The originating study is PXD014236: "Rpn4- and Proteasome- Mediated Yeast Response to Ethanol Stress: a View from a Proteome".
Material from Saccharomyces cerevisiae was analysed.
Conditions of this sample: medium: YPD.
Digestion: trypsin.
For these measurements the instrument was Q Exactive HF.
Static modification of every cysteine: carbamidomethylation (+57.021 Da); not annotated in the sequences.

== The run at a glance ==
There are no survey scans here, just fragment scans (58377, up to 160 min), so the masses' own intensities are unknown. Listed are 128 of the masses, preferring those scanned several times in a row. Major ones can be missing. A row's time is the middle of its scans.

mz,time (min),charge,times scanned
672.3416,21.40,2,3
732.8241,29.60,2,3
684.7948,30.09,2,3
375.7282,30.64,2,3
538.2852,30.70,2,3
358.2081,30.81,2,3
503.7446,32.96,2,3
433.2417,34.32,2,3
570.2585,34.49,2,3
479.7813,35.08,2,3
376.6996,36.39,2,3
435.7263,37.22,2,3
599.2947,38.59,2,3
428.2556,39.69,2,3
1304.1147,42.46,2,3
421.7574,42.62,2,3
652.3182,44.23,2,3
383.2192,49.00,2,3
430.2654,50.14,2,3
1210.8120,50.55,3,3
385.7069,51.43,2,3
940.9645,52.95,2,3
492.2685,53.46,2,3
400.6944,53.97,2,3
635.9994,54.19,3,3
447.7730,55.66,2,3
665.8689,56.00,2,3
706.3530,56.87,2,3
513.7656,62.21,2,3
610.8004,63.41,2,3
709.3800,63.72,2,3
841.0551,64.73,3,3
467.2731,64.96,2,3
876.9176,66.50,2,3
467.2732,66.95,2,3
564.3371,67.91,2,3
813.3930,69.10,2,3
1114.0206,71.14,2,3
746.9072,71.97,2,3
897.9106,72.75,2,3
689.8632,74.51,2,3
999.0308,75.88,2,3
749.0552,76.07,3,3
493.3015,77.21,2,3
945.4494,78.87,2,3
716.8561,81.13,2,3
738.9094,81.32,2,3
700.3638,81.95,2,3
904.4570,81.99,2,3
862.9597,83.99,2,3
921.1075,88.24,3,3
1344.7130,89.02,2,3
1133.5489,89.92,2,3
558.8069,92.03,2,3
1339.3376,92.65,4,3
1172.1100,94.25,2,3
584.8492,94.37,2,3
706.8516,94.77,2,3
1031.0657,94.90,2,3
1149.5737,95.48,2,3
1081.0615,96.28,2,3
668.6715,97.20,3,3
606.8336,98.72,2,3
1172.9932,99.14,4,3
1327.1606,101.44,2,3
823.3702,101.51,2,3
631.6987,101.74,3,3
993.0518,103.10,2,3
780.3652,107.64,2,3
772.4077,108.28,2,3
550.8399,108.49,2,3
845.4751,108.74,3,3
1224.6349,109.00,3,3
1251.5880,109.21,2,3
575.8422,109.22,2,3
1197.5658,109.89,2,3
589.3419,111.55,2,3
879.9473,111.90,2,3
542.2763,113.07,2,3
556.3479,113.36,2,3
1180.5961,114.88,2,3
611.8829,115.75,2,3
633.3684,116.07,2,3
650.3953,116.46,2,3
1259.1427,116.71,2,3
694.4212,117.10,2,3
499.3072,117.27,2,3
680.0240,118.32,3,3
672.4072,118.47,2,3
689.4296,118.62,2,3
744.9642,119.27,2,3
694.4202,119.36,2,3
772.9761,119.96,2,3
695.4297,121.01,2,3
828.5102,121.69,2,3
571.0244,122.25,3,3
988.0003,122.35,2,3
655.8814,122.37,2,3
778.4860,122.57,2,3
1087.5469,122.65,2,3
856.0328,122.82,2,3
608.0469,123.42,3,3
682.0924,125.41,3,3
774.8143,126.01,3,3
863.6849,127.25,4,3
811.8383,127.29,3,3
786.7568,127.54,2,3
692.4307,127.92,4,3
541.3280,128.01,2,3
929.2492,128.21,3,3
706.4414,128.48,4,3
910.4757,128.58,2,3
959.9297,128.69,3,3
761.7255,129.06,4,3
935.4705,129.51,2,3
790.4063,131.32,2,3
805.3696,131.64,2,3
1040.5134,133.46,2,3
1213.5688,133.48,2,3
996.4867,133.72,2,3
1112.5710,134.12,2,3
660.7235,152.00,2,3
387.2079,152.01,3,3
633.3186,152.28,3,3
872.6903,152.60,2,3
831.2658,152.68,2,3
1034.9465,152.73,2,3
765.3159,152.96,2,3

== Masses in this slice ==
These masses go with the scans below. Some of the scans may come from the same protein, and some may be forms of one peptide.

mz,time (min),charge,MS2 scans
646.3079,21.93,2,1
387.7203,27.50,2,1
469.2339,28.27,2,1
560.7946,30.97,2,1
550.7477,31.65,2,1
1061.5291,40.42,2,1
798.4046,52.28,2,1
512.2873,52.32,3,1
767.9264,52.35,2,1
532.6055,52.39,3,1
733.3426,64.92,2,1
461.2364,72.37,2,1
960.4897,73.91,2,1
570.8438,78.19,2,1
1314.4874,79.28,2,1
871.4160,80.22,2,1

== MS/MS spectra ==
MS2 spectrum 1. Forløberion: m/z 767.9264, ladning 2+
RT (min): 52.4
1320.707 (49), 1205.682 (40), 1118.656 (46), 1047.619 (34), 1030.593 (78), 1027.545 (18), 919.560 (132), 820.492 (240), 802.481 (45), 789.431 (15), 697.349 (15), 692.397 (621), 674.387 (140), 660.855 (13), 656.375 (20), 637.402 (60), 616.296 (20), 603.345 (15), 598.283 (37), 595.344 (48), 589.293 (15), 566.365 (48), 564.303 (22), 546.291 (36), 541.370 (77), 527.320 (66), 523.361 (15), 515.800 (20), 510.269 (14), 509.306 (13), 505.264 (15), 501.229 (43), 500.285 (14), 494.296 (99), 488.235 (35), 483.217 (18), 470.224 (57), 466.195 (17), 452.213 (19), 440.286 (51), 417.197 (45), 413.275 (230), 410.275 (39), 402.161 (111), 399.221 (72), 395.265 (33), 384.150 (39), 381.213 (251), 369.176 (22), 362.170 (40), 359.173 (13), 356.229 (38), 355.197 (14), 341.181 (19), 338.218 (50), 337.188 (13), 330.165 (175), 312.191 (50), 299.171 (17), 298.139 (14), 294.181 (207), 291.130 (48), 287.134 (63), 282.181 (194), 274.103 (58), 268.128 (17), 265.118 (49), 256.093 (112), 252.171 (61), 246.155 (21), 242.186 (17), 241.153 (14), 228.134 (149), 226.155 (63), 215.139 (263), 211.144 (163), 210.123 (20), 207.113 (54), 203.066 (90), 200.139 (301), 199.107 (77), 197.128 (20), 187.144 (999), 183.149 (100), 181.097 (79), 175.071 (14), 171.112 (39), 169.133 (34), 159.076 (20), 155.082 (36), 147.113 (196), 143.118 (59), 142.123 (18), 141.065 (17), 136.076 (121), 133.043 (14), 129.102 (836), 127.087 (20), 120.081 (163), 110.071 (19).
Suggested sequence: TLDSAQVKPTLSFK (99%)
Identified fragments:
120.081	imm. F
129.102	y1-H2O
141.065	SA-H2O internal
147.113	y1
159.076	SA internal
171.112	PT-CO internal
175.071	DS-CO internal
181.097	PT-H2O internal
187.144	a2
197.128	b2-H2O
199.107	PT internal
200.139	QV-CO internal
203.066	DS internal
215.139	b2
226.155	KP internal
228.134	QV internal
256.093	DSA-H2O internal
274.103	DSA internal
287.134	SAQ internal
294.181	y2
299.171	AQV internal
312.191	PTL internal
330.165	b3
356.229	QVK internal
381.213	y3
399.221	PTLS internal
402.161	DSAQ internal
417.197	b4
440.286	KPTL internal
470.224	b5-H2O
488.235	b5
494.296	y4
515.800	y9-NH3 2+
546.291	PTLSF internal
595.344	y5
598.283	b6-H2O
603.345	y11 2+
616.296	b6
660.855	y12 2+
674.387	y6-H2O
692.397	y6
697.349	b7-H2O
802.481	y7-H2O
820.492	y7
919.560	y8
1030.593	y9-NH3
1047.619	y9
1118.656	y10
1205.682	y11
1320.707	y12

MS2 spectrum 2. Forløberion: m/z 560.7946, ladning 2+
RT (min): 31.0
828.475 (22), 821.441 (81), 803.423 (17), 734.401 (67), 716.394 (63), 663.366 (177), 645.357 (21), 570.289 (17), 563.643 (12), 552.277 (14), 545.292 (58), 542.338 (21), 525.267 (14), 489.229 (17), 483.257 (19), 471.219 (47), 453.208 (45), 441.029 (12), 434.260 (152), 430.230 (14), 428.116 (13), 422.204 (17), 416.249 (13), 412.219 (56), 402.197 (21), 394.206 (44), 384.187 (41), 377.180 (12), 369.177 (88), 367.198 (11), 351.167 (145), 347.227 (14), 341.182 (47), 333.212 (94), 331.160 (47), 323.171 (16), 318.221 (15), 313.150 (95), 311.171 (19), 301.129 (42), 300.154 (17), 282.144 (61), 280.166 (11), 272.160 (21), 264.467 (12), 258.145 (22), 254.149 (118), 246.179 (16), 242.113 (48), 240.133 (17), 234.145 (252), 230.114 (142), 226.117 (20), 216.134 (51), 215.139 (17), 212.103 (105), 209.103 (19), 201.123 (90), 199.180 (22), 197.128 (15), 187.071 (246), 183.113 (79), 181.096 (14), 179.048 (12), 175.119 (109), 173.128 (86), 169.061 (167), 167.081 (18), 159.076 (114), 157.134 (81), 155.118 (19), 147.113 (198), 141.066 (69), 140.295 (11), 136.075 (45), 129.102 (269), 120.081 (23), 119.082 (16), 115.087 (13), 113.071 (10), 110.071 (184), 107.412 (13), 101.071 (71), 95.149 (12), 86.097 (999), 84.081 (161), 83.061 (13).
Suggested sequence: EGLSATQTVSK (99%)
Identified fragments:
84.081	imm. K-NH3
86.097	imm. L/I
101.071	imm. Q
129.102	y1-H2O
147.113	y1
159.076	a2
169.061	b2-H2O
173.128	LS-CO internal
183.113	LS-H2O internal
187.071	b2
201.123	LS internal
212.103	TQ-H2O internal
216.134	y2-H2O
230.114	TQ internal
234.145	y2
240.133	GLS-H2O internal
258.145	GLS internal
272.160	a3
282.144	b3-H2O
300.154	b3
313.150	TQT-H2O internal
331.160	TQT internal
333.212	y3
369.177	b4-H2O
402.197	ATQT internal
416.249	y4-H2O
430.230	TQTV internal
434.260	y4
545.292	y5-NH3
552.277	precursor-NH3 2+
645.357	y6-H2O
663.366	y6
716.394	y7-H2O
734.401	y7
803.423	y8-H2O
821.441	y8

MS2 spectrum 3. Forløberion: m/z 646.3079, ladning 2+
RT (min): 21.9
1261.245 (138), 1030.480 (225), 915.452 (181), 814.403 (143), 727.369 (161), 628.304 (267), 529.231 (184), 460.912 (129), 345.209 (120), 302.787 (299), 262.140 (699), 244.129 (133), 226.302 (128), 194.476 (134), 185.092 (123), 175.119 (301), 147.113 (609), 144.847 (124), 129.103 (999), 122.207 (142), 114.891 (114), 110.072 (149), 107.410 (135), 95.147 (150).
Suggested sequence: DRQEVVSTDDK (99%)
Identified fragments:
129.103	y1-H2O
147.113	y1
244.129	y2-H2O
262.140	y2
529.231	b4
628.304	b5
727.369	b6
814.403	b7
915.452	b8
1030.480	b9

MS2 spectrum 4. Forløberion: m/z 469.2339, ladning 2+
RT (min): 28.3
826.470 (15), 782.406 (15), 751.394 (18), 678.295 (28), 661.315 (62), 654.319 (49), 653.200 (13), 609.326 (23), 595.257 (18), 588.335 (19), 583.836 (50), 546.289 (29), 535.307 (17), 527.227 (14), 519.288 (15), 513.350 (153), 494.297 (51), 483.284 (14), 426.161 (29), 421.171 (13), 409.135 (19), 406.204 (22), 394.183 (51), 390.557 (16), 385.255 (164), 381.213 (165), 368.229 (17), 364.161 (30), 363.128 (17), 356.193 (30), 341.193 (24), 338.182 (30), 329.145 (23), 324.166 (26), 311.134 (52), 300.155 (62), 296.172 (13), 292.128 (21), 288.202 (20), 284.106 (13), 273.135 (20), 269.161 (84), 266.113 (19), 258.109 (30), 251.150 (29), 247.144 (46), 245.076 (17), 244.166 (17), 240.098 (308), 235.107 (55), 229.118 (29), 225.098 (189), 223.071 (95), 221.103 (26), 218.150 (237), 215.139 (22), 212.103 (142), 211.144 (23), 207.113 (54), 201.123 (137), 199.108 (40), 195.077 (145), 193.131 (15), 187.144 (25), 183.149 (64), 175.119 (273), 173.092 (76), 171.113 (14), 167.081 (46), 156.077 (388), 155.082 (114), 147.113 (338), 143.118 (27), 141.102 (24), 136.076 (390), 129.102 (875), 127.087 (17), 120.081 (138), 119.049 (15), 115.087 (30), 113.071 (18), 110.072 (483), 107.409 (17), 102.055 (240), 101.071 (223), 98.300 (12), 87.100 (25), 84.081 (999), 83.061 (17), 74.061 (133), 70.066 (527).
Suggested sequence: EQADIYAK (99%)
Identified fragments:
84.081	imm. K-NH3
101.071	imm. Q
102.055	a1
129.102	y1-H2O
136.076	imm. Y
147.113	y1
201.123	y2-NH3
218.150	y2
240.098	b2-H2O
258.109	b2
300.155	ADI internal
311.134	b3-H2O
329.145	b3
381.213	y3
426.161	b4-H2O
494.297	y4
609.326	y5

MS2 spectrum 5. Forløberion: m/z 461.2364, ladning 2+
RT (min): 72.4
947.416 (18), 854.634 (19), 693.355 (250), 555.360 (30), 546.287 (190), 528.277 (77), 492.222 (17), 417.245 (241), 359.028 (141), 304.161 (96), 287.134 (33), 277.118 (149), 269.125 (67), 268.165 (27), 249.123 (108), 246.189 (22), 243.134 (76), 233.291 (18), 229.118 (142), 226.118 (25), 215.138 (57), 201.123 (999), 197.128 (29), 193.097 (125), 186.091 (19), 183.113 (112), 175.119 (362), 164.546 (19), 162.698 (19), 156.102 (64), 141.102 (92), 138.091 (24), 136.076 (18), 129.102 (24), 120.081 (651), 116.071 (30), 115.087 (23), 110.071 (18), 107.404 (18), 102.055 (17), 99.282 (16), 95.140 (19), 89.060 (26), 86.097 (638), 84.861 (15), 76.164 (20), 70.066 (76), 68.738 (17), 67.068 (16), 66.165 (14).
Suggested sequence: DLFELER (99%)
Identified fragments:
86.097	imm. L/I
102.055	imm. E
120.081	imm. F
175.119	y1
201.123	a2
215.138	EL-CO internal
229.118	b2
243.134	EL internal
249.123	FE-CO internal
277.118	FE internal
287.134	y2-NH3
304.161	y2
417.245	y3
528.277	y4-H2O
546.287	y4
693.355	y5

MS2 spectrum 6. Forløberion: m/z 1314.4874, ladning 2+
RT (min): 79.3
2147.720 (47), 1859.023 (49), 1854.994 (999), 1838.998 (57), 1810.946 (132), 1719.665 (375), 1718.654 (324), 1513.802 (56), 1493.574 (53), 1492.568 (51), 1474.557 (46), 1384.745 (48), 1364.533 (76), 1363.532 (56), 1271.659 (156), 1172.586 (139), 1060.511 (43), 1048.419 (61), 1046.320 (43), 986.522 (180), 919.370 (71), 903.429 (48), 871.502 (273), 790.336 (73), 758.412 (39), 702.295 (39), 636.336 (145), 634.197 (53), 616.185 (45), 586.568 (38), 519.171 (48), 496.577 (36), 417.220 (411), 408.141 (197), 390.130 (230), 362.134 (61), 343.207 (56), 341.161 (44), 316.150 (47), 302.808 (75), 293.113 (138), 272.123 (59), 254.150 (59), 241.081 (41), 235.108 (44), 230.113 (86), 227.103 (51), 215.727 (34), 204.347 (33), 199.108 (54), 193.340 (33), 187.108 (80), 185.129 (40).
Suggested sequence: [Gln->pyro-Glu]-QDYEDFEPEEGEEEEEEDGQGR (90%)
Identified fragments:
362.134	a3
390.130	b3
408.141	DYE internal
417.220	y4
519.171	b4
616.185	b5-H2O
634.197	b5
790.336	y7
919.370	y8
1048.419	y9
1363.532	y12
1364.533	y12 iso1
1474.557	y13-H2O
1492.568	y13
1493.574	y13 iso1
1718.654	y15
1719.665	y15 iso1

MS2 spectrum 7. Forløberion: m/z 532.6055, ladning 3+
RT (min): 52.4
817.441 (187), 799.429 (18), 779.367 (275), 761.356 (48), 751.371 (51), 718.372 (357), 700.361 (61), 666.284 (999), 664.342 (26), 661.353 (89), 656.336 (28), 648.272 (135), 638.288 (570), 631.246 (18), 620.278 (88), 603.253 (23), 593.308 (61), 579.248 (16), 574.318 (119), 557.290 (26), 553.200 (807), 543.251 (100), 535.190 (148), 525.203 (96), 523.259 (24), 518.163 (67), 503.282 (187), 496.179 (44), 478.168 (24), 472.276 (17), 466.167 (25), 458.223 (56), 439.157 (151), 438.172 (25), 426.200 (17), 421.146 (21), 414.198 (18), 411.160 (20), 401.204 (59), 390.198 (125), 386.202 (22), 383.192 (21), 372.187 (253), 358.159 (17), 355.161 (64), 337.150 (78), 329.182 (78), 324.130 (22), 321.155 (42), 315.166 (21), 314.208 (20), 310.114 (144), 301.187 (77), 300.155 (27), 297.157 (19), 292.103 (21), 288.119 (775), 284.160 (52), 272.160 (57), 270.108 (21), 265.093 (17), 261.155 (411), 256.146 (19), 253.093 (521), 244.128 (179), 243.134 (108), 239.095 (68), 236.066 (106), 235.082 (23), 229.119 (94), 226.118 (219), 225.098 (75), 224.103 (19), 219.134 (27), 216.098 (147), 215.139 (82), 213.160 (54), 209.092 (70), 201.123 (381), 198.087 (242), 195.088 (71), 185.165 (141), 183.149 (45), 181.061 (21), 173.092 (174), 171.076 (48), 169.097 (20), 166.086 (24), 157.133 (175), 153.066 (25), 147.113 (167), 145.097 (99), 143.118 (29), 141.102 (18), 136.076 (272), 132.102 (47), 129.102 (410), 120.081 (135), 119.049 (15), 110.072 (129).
Suggested sequence: DHGEGGIIVGSALENK (99%)
Identified fragments:
110.072	imm. H
129.102	y1-H2O
147.113	y1
185.165	IV-CO internal
195.088	HG internal
198.087	GSA-H2O internal
213.160	IV internal
215.139	LE-CO internal
216.098	GSA internal
225.098	a2
235.082	b2-H2O
243.134	LE internal
244.128	y2-NH3
253.093	b2
261.155	y2
272.160	SAL internal
292.103	b3-H2O
310.114	b3
315.166	VGSA internal
324.130	HGE internal
329.182	GSAL internal
372.187	y3-H2O
390.198	y3
401.204	SALE internal
411.160	a4
421.146	b4-H2O
439.157	b4
478.168	b5-H2O
496.179	b5
503.282	y4
525.203	a6
535.190	b6-H2O
553.200	b6
557.290	y5-NH3
574.318	y5
638.288	a7
648.272	b7-H2O
661.353	y6
666.284	b7
700.361	y7-H2O
718.372	y7
751.371	a8
761.356	b8-H2O
779.367	b8
799.429	y8-H2O
817.441	y8

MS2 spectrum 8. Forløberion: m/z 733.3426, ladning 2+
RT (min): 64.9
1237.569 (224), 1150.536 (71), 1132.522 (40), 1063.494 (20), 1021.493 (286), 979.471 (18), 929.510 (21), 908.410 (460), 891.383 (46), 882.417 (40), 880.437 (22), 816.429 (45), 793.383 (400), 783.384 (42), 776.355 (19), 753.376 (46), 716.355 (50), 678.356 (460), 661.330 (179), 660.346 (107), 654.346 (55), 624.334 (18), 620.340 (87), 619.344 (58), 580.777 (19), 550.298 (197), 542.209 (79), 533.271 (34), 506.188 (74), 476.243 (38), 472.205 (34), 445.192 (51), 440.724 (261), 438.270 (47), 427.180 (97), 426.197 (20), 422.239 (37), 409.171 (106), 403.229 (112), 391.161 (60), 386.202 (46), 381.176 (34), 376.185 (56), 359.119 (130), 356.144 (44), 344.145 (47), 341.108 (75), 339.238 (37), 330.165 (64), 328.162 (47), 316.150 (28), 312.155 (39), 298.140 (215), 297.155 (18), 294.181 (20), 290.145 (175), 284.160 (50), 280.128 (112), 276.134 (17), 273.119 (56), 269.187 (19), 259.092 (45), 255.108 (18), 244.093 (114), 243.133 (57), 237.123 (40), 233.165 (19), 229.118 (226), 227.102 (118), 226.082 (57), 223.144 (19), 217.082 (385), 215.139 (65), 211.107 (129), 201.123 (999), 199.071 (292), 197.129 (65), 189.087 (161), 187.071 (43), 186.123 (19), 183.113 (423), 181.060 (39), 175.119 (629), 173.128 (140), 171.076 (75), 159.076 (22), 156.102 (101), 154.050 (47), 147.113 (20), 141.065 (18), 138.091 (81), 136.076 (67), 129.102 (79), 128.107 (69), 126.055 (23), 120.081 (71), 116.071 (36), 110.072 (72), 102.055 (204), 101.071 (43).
Suggested sequence: EVSELDDQFIDR (99%)
Identified fragments:
101.071	imm. Q
102.055	a1
120.081	imm. F
175.119	y1
189.087	SE-CO internal
199.071	SE-H2O internal
201.123	a2
211.107	b2-H2O
215.139	EL-CO internal
217.082	SE internal
229.118	b2
243.133	EL internal
244.093	DQ internal
273.119	y2-NH3
276.134	QF internal
290.145	y2
298.140	b3-H2O
312.155	SEL-H2O internal
316.150	b3
330.165	SEL internal
344.145	LDD internal
359.119	DDQ internal
376.185	FID internal
386.202	y3-NH3
391.161	DQF internal
403.229	y3
427.180	b4-H2O
445.192	b4
472.205	LDDQ internal
506.188	DDQF internal
533.271	y4-NH3
550.298	y4
660.346	y5-H2O
661.330	y5-NH3
678.356	y5
776.355	y6-NH3
793.383	y6
891.383	y7-NH3
908.410	y7
1021.493	y8
1132.522	y9-H2O
1150.536	y9
1237.569	y10

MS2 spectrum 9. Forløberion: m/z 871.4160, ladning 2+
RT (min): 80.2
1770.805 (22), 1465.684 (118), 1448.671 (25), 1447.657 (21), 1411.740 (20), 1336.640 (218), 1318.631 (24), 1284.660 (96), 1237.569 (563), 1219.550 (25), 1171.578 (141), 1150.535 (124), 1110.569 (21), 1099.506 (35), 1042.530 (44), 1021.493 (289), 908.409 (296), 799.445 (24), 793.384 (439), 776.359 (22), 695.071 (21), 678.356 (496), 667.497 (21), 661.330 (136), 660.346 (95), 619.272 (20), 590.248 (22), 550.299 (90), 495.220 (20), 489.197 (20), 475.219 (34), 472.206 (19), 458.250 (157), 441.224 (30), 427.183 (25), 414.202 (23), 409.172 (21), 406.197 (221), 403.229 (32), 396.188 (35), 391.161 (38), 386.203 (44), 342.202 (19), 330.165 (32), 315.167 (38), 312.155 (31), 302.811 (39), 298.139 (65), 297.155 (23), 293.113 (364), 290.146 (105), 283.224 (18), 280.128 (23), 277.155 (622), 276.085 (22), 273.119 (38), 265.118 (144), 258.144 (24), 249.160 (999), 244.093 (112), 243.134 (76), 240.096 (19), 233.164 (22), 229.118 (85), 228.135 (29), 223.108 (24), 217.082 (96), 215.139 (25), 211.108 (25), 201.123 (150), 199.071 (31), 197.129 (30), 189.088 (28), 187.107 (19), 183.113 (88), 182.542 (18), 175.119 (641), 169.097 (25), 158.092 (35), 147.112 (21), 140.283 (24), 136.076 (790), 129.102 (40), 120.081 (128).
Relative to scan 8, the neutral mass is about 276.15 Da heavier. The peaks in common include that scan's y3, y4, y5, y6, y7, y8, y9 and y10.
Suggested sequence: IYEVSELDDQFIDR (99%)
Identified fragments:
120.081	imm. F
136.076	imm. Y
158.092	y1-NH3
169.097	VS-H2O internal
175.119	y1
187.107	VS internal
189.088	SE-CO internal
199.071	SE-H2O internal
201.123	EV-CO internal
211.108	EV-H2O internal
215.139	EL-CO internal
217.082	SE internal
229.118	EV internal
243.134	EL internal
244.093	DQ internal
249.160	a2
265.118	YE-CO internal
273.119	y2-NH3
277.155	b2
290.146	y2
293.113	YE internal
312.155	SEL-H2O internal
330.165	SEL internal
386.203	y3-NH3
391.161	DQF internal
403.229	y3
406.197	b3
472.206	LDDQ internal
550.299	y4
660.346	y5-H2O
661.330	y5-NH3
678.356	y5
776.359	y6-NH3
793.384	y6
908.409	y7
1021.493	y8
1150.535	y9
1219.550	y10-H2O
1237.569	y10
1318.631	y11-H2O
1336.640	y11
1447.657	y12-H2O
1448.671	y12-H2O iso1
1465.684	y12

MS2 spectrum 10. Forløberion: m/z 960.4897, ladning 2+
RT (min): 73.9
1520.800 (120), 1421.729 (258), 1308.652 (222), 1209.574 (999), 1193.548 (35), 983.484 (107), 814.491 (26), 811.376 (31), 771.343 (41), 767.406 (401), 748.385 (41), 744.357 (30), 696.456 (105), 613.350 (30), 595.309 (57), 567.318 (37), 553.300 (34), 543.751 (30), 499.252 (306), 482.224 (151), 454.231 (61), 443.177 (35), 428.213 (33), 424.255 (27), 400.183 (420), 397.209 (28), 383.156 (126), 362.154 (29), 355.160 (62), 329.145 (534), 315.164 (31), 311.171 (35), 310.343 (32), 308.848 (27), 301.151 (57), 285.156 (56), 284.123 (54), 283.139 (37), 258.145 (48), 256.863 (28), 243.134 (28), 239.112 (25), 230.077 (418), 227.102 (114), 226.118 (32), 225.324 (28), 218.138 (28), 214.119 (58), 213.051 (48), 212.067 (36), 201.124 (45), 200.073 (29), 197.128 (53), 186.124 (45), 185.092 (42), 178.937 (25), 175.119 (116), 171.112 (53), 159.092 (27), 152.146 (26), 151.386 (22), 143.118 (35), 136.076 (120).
Suggested sequence: DNVAVIVPETDTQVTYR (99%)
Identified fragments:
136.076	imm. Y
143.118	VA-CO internal
171.112	VA internal
175.119	y1
186.124	NV-CO internal
197.128	VP internal
201.124	VT internal
212.067	b2-H2O
213.051	b2-NH3
214.119	NV internal
227.102	PE internal
230.077	b2
285.156	NVA internal
301.151	a3
329.145	b3
383.156	b4-NH3
400.183	b4
443.177	PETD internal
482.224	b5-NH3
499.252	b5
595.309	b6-NH3
767.406	y6
983.484	y8
1209.574	y10
1308.652	y11
1421.729	y12
1520.800	y13

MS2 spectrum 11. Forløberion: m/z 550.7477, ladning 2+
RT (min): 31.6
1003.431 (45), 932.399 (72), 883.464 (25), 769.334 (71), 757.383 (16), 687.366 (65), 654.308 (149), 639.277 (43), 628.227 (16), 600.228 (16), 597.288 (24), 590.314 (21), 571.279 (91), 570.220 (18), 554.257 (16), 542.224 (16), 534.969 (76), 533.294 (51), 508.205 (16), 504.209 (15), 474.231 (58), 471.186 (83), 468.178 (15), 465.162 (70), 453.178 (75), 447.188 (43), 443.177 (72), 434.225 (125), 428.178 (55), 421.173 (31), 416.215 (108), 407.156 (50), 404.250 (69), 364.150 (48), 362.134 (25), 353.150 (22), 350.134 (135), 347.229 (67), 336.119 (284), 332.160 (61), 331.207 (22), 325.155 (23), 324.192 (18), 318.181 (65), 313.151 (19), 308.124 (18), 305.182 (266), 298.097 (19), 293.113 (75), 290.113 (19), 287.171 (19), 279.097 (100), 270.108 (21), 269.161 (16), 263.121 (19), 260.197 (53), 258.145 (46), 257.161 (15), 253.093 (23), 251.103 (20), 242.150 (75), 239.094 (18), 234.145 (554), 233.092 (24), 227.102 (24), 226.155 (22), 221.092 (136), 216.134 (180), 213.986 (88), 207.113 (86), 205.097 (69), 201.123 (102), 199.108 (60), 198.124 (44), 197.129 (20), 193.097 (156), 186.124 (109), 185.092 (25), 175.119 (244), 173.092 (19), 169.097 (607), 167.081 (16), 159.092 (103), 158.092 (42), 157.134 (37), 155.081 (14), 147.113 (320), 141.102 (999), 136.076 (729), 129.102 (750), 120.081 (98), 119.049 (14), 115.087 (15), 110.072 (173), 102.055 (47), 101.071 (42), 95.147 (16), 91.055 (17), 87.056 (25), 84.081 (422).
Suggested sequence: PAYDGYEASK (99%)
Identified fragments:
84.081	imm. K-NH3
102.055	imm. E
129.102	y1-H2O
136.076	imm. Y
141.102	a2
147.113	y1
169.097	b2
193.097	GY-CO internal
216.134	y2-H2O
221.092	GY internal
234.145	y2
251.103	YD-CO internal
279.097	YD internal
287.171	y3-H2O
293.113	YE internal
305.182	y3
332.160	b3
336.119	YDG internal
350.134	AYD internal
364.150	YEA internal
407.156	AYDG internal
416.215	y4-H2O
421.173	GYEA internal
434.225	y4
447.188	b4
465.162	DGYE internal
504.209	b5
597.288	y5
654.308	y6
769.334	y7
932.399	y8
1003.431	y9

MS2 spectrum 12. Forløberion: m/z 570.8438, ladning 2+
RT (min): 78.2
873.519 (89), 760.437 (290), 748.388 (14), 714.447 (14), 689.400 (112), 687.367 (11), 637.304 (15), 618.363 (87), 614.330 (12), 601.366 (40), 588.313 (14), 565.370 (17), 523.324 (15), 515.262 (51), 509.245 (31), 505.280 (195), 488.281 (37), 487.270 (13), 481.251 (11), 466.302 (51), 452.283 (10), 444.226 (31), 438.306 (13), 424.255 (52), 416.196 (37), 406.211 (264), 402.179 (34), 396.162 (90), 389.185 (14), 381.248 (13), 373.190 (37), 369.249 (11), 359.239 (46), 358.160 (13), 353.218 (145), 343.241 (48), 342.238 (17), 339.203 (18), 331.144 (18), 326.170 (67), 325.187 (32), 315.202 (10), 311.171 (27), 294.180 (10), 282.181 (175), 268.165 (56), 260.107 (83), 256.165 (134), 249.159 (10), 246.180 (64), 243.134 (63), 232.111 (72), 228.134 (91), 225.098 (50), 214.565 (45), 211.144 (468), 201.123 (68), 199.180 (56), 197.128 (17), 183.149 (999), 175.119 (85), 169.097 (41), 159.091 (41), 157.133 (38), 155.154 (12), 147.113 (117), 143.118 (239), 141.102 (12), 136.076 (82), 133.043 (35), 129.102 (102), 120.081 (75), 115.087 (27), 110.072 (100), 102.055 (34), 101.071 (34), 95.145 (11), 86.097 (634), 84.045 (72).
Suggested sequence: GIPLAAIVCVK (99%)
Identified fragments:
86.097	imm. L/I
129.102	y1-H2O
133.043	imm. C(cam)
143.118	a2
147.113	y1
246.180	y2
256.165	LAA internal
268.165	b3
282.181	PLA internal
353.218	PLAA internal
369.249	LAAI internal
373.190	IVC internal
381.248	b4
389.185	y3-NH3
406.211	y3
444.226	AIVC internal
452.283	b5
466.302	PLAAI internal
487.270	y4-H2O
505.280	y4
523.324	b6
565.370	PLAAIV internal
618.363	y5
689.400	y6
760.437	y7
873.519	y8

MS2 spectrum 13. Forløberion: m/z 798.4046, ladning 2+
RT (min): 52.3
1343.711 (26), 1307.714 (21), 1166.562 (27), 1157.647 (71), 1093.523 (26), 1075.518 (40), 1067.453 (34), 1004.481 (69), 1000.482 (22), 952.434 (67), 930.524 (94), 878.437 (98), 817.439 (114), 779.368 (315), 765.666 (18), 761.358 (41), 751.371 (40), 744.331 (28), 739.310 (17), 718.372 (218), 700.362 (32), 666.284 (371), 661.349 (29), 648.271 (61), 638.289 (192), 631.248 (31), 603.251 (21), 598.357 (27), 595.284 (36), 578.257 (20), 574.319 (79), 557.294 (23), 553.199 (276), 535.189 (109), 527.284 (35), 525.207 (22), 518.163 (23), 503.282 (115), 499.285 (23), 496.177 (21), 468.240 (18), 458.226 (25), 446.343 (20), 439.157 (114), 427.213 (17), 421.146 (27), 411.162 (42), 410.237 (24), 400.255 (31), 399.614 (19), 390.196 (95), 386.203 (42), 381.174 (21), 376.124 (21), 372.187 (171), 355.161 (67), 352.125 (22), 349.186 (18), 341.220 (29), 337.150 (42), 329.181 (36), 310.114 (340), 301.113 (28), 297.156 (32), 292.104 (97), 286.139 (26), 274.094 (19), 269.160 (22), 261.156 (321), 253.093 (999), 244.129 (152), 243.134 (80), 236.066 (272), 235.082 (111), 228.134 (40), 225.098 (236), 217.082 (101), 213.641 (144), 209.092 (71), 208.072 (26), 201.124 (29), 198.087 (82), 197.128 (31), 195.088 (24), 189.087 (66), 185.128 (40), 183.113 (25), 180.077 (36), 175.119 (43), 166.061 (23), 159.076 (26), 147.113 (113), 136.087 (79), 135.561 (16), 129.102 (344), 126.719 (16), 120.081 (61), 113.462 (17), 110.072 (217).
Same neutral mass as scan 7, at another charge and at about the same time. Shared peaks include scan 7's y1, y2, y3, y4, y5, y6, y7 and y8.
Suggested sequence: DHGEGGIIVGSALENK (99%)
Identified fragments:
110.072	imm. H
129.102	y1-H2O
147.113	y1
159.076	SA internal
185.128	AL internal
195.088	HG internal
225.098	a2
228.134	GGI internal
235.082	b2-H2O
243.134	LE internal
244.129	y2-NH3
253.093	b2
261.156	y2
292.104	b3-H2O
301.113	GEGG internal
310.114	b3
329.181	GSAL internal
341.220	GGII internal
372.187	y3-H2O
390.196	y3
411.162	a4
421.146	b4-H2O
439.157	b4
496.177	b5
503.282	y4
525.207	a6
535.189	b6-H2O
553.199	b6
557.294	y5-NH3
574.319	y5
638.289	a7
648.271	b7-H2O
661.349	y6
666.284	b7
700.362	y7-H2O
718.372	y7
751.371	a8
761.358	b8-H2O
779.368	b8
817.439	y8
878.437	b9
930.524	y9
1004.481	b11-H2O
1075.518	b12-H2O
1093.523	b12
1157.647	y12
1343.711	y14

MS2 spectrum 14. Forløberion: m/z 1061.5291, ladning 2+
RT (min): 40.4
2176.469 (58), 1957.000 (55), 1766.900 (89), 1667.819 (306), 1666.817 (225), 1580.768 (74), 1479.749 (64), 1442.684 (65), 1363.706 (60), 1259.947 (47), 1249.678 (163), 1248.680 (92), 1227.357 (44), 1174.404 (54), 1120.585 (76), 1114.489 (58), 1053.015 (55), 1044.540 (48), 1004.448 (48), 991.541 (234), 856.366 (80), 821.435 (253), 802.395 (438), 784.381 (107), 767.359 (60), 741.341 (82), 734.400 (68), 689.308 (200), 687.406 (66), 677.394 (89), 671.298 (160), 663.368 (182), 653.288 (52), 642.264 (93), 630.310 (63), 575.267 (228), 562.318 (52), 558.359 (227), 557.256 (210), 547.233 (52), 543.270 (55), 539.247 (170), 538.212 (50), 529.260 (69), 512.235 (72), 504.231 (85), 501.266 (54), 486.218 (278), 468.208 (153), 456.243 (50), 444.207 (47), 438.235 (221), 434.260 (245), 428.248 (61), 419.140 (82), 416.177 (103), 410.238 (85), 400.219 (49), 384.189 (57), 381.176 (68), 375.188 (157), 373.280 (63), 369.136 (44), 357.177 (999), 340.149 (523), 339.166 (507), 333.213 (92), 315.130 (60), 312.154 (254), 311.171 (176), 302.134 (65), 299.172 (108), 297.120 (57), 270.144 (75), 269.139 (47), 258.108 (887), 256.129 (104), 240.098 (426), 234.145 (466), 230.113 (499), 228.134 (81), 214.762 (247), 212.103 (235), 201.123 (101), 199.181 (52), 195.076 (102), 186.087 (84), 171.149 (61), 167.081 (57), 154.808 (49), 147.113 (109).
Compared with scan 2, the neutral mass is about 1001.47 Da heavier. The peaks in common include that scan's y1, y2, y3, y4, y6, y7 and y8.
Suggested sequence: QEVVSTDDKEGLSATQTVSK (99%)
Identified fragments:
147.113	y1
201.123	LS internal
230.113	a2
234.145	y2
240.098	b2-H2O
258.108	b2
333.213	y3
339.166	b3-H2O
340.149	b3-NH3
357.177	b3
419.140	STDD internal
428.248	a4
434.260	y4
438.235	b4-H2O
456.243	b4
557.256	b10-H2O 2+
562.318	y5
663.368	y6
734.400	y7
741.341	b7-H2O
821.435	y8
856.366	b8-H2O
991.541	y10
1053.015	precursor-NH3 2+
1114.489	b10-NH3
1120.585	y11
1248.680	y12
1363.706	y13
1666.817	y16
1667.819	y16 iso1

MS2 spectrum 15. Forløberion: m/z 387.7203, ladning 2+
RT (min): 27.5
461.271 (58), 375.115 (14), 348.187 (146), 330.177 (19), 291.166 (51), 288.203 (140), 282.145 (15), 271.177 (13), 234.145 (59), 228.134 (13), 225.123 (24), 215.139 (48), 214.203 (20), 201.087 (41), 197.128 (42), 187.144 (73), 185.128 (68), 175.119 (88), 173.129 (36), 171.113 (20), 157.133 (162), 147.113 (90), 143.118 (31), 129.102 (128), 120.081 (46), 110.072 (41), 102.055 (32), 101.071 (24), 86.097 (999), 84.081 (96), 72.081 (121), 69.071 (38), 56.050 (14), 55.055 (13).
Suggested sequence: LAEIGGSK (99%)
Identified fragments:
84.081	imm. K-NH3
86.097	imm. L/I
102.055	imm. E
129.102	y1-H2O
143.118	IG-CO internal
147.113	y1
157.133	a2
171.113	IG internal
185.128	b2
201.087	AE internal
228.134	IGG internal
234.145	y2
291.166	y3
330.177	y4-H2O
348.187	y4
461.271	y5

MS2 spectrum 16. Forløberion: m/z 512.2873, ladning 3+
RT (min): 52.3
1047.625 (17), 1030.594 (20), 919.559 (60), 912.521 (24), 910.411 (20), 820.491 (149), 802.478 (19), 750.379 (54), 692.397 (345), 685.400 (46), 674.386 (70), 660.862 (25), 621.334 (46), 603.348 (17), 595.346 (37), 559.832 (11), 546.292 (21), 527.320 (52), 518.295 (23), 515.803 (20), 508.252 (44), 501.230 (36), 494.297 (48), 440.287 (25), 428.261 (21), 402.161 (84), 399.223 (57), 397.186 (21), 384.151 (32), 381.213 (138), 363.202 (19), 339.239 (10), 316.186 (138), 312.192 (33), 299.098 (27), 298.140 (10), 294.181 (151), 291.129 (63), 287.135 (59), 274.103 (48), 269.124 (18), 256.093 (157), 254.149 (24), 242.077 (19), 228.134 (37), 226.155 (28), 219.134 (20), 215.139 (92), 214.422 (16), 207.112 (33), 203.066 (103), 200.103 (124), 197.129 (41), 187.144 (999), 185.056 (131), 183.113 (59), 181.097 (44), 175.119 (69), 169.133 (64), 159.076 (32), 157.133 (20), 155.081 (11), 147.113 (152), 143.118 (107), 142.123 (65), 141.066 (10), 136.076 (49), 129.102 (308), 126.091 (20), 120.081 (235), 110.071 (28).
The same neutral mass as scan 1, in a different charge state and at about the same time. Shared peaks include that scan's y4, y5, y6, y7, y8, y9, y11 2+ and y12 2+.
Suggested sequence: TLDSAQVKPTLSFK (99%)
Identified fragments:
120.081	imm. F
129.102	y1-H2O
141.066	SA-H2O internal
147.113	y1
159.076	SA internal
185.056	DS-H2O internal
187.144	a2
197.129	b2-H2O
200.103	AQ internal
203.066	DS internal
215.139	b2
226.155	KP internal
228.134	QV internal
256.093	DSA-H2O internal
269.124	SAQ-H2O internal
274.103	DSA internal
287.135	SAQ internal
294.181	y2
312.192	PTL internal
363.202	y3-H2O
381.213	y3
399.223	PTLS internal
402.161	DSAQ internal
440.287	KPTL internal
494.297	y4
515.803	y9-NH3 2+
546.292	PTLSF internal
559.832	y10 2+
595.346	y5
603.348	y11 2+
621.334	b12 2+
660.862	y12 2+
674.386	y6-H2O
692.397	y6
802.478	y7-H2O
820.491	y7
919.559	y8
1030.594	y9-NH3
1047.625	y9

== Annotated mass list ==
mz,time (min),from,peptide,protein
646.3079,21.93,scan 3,DRQEVVSTDDK,URA5
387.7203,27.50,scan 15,LAEIGGSK,URA5
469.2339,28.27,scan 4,EQADIYAK,ARP7
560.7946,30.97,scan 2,EGLSATQTVSK,URA5
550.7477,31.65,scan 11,PAYDGYEASK,PIL1
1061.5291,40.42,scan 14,QEVVSTDDKEGLSATQTVSK,URA5
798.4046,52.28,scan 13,DHGEGGIIVGSALENK,URA5
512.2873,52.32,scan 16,TLDSAQVKPTLSFK,PIL1
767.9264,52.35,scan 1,TLDSAQVKPTLSFK,PIL1
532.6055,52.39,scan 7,DHGEGGIIVGSALENK,URA5
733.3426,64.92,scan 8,EVSELDDQFIDR,PIL1
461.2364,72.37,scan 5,DLFELER,ARP7
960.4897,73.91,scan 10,DNVAVIVPETDTQVTYR,PCS60
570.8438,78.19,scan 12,GIPLAAIVCVK,URA5 (or a close relative)
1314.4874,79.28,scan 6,[Gln->pyro-Glu]-QDYEDFEPEEGEEEEEEDGQGR,PIL1
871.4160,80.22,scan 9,IYEVSELDDQFIDR,PIL1

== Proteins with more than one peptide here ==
- Scans 1, 6, 8, 9, 11 and 16: 5 peptides of Sphingolipid long chain base-responsive protein PIL1 (PIL1, P53252). These scans cover residues 108-121, 239-248 and 262-297 of its 339 residues.
- Scans 2, 3, 7, 12, 13, 14 and 15: 6 peptides of Orotate phosphoribosyltransferase 1 (URA5, P13298). These scans cover residues 78-96, 111-126 and 163-184 of its 226 residues. 1 of the peptides could also come from a close relative.
- Scans 4 and 5: 2 peptides of Actin-related protein 7 (ARP7, Q12406). These scans cover residues 242-248 and 252-259 of its 477 residues.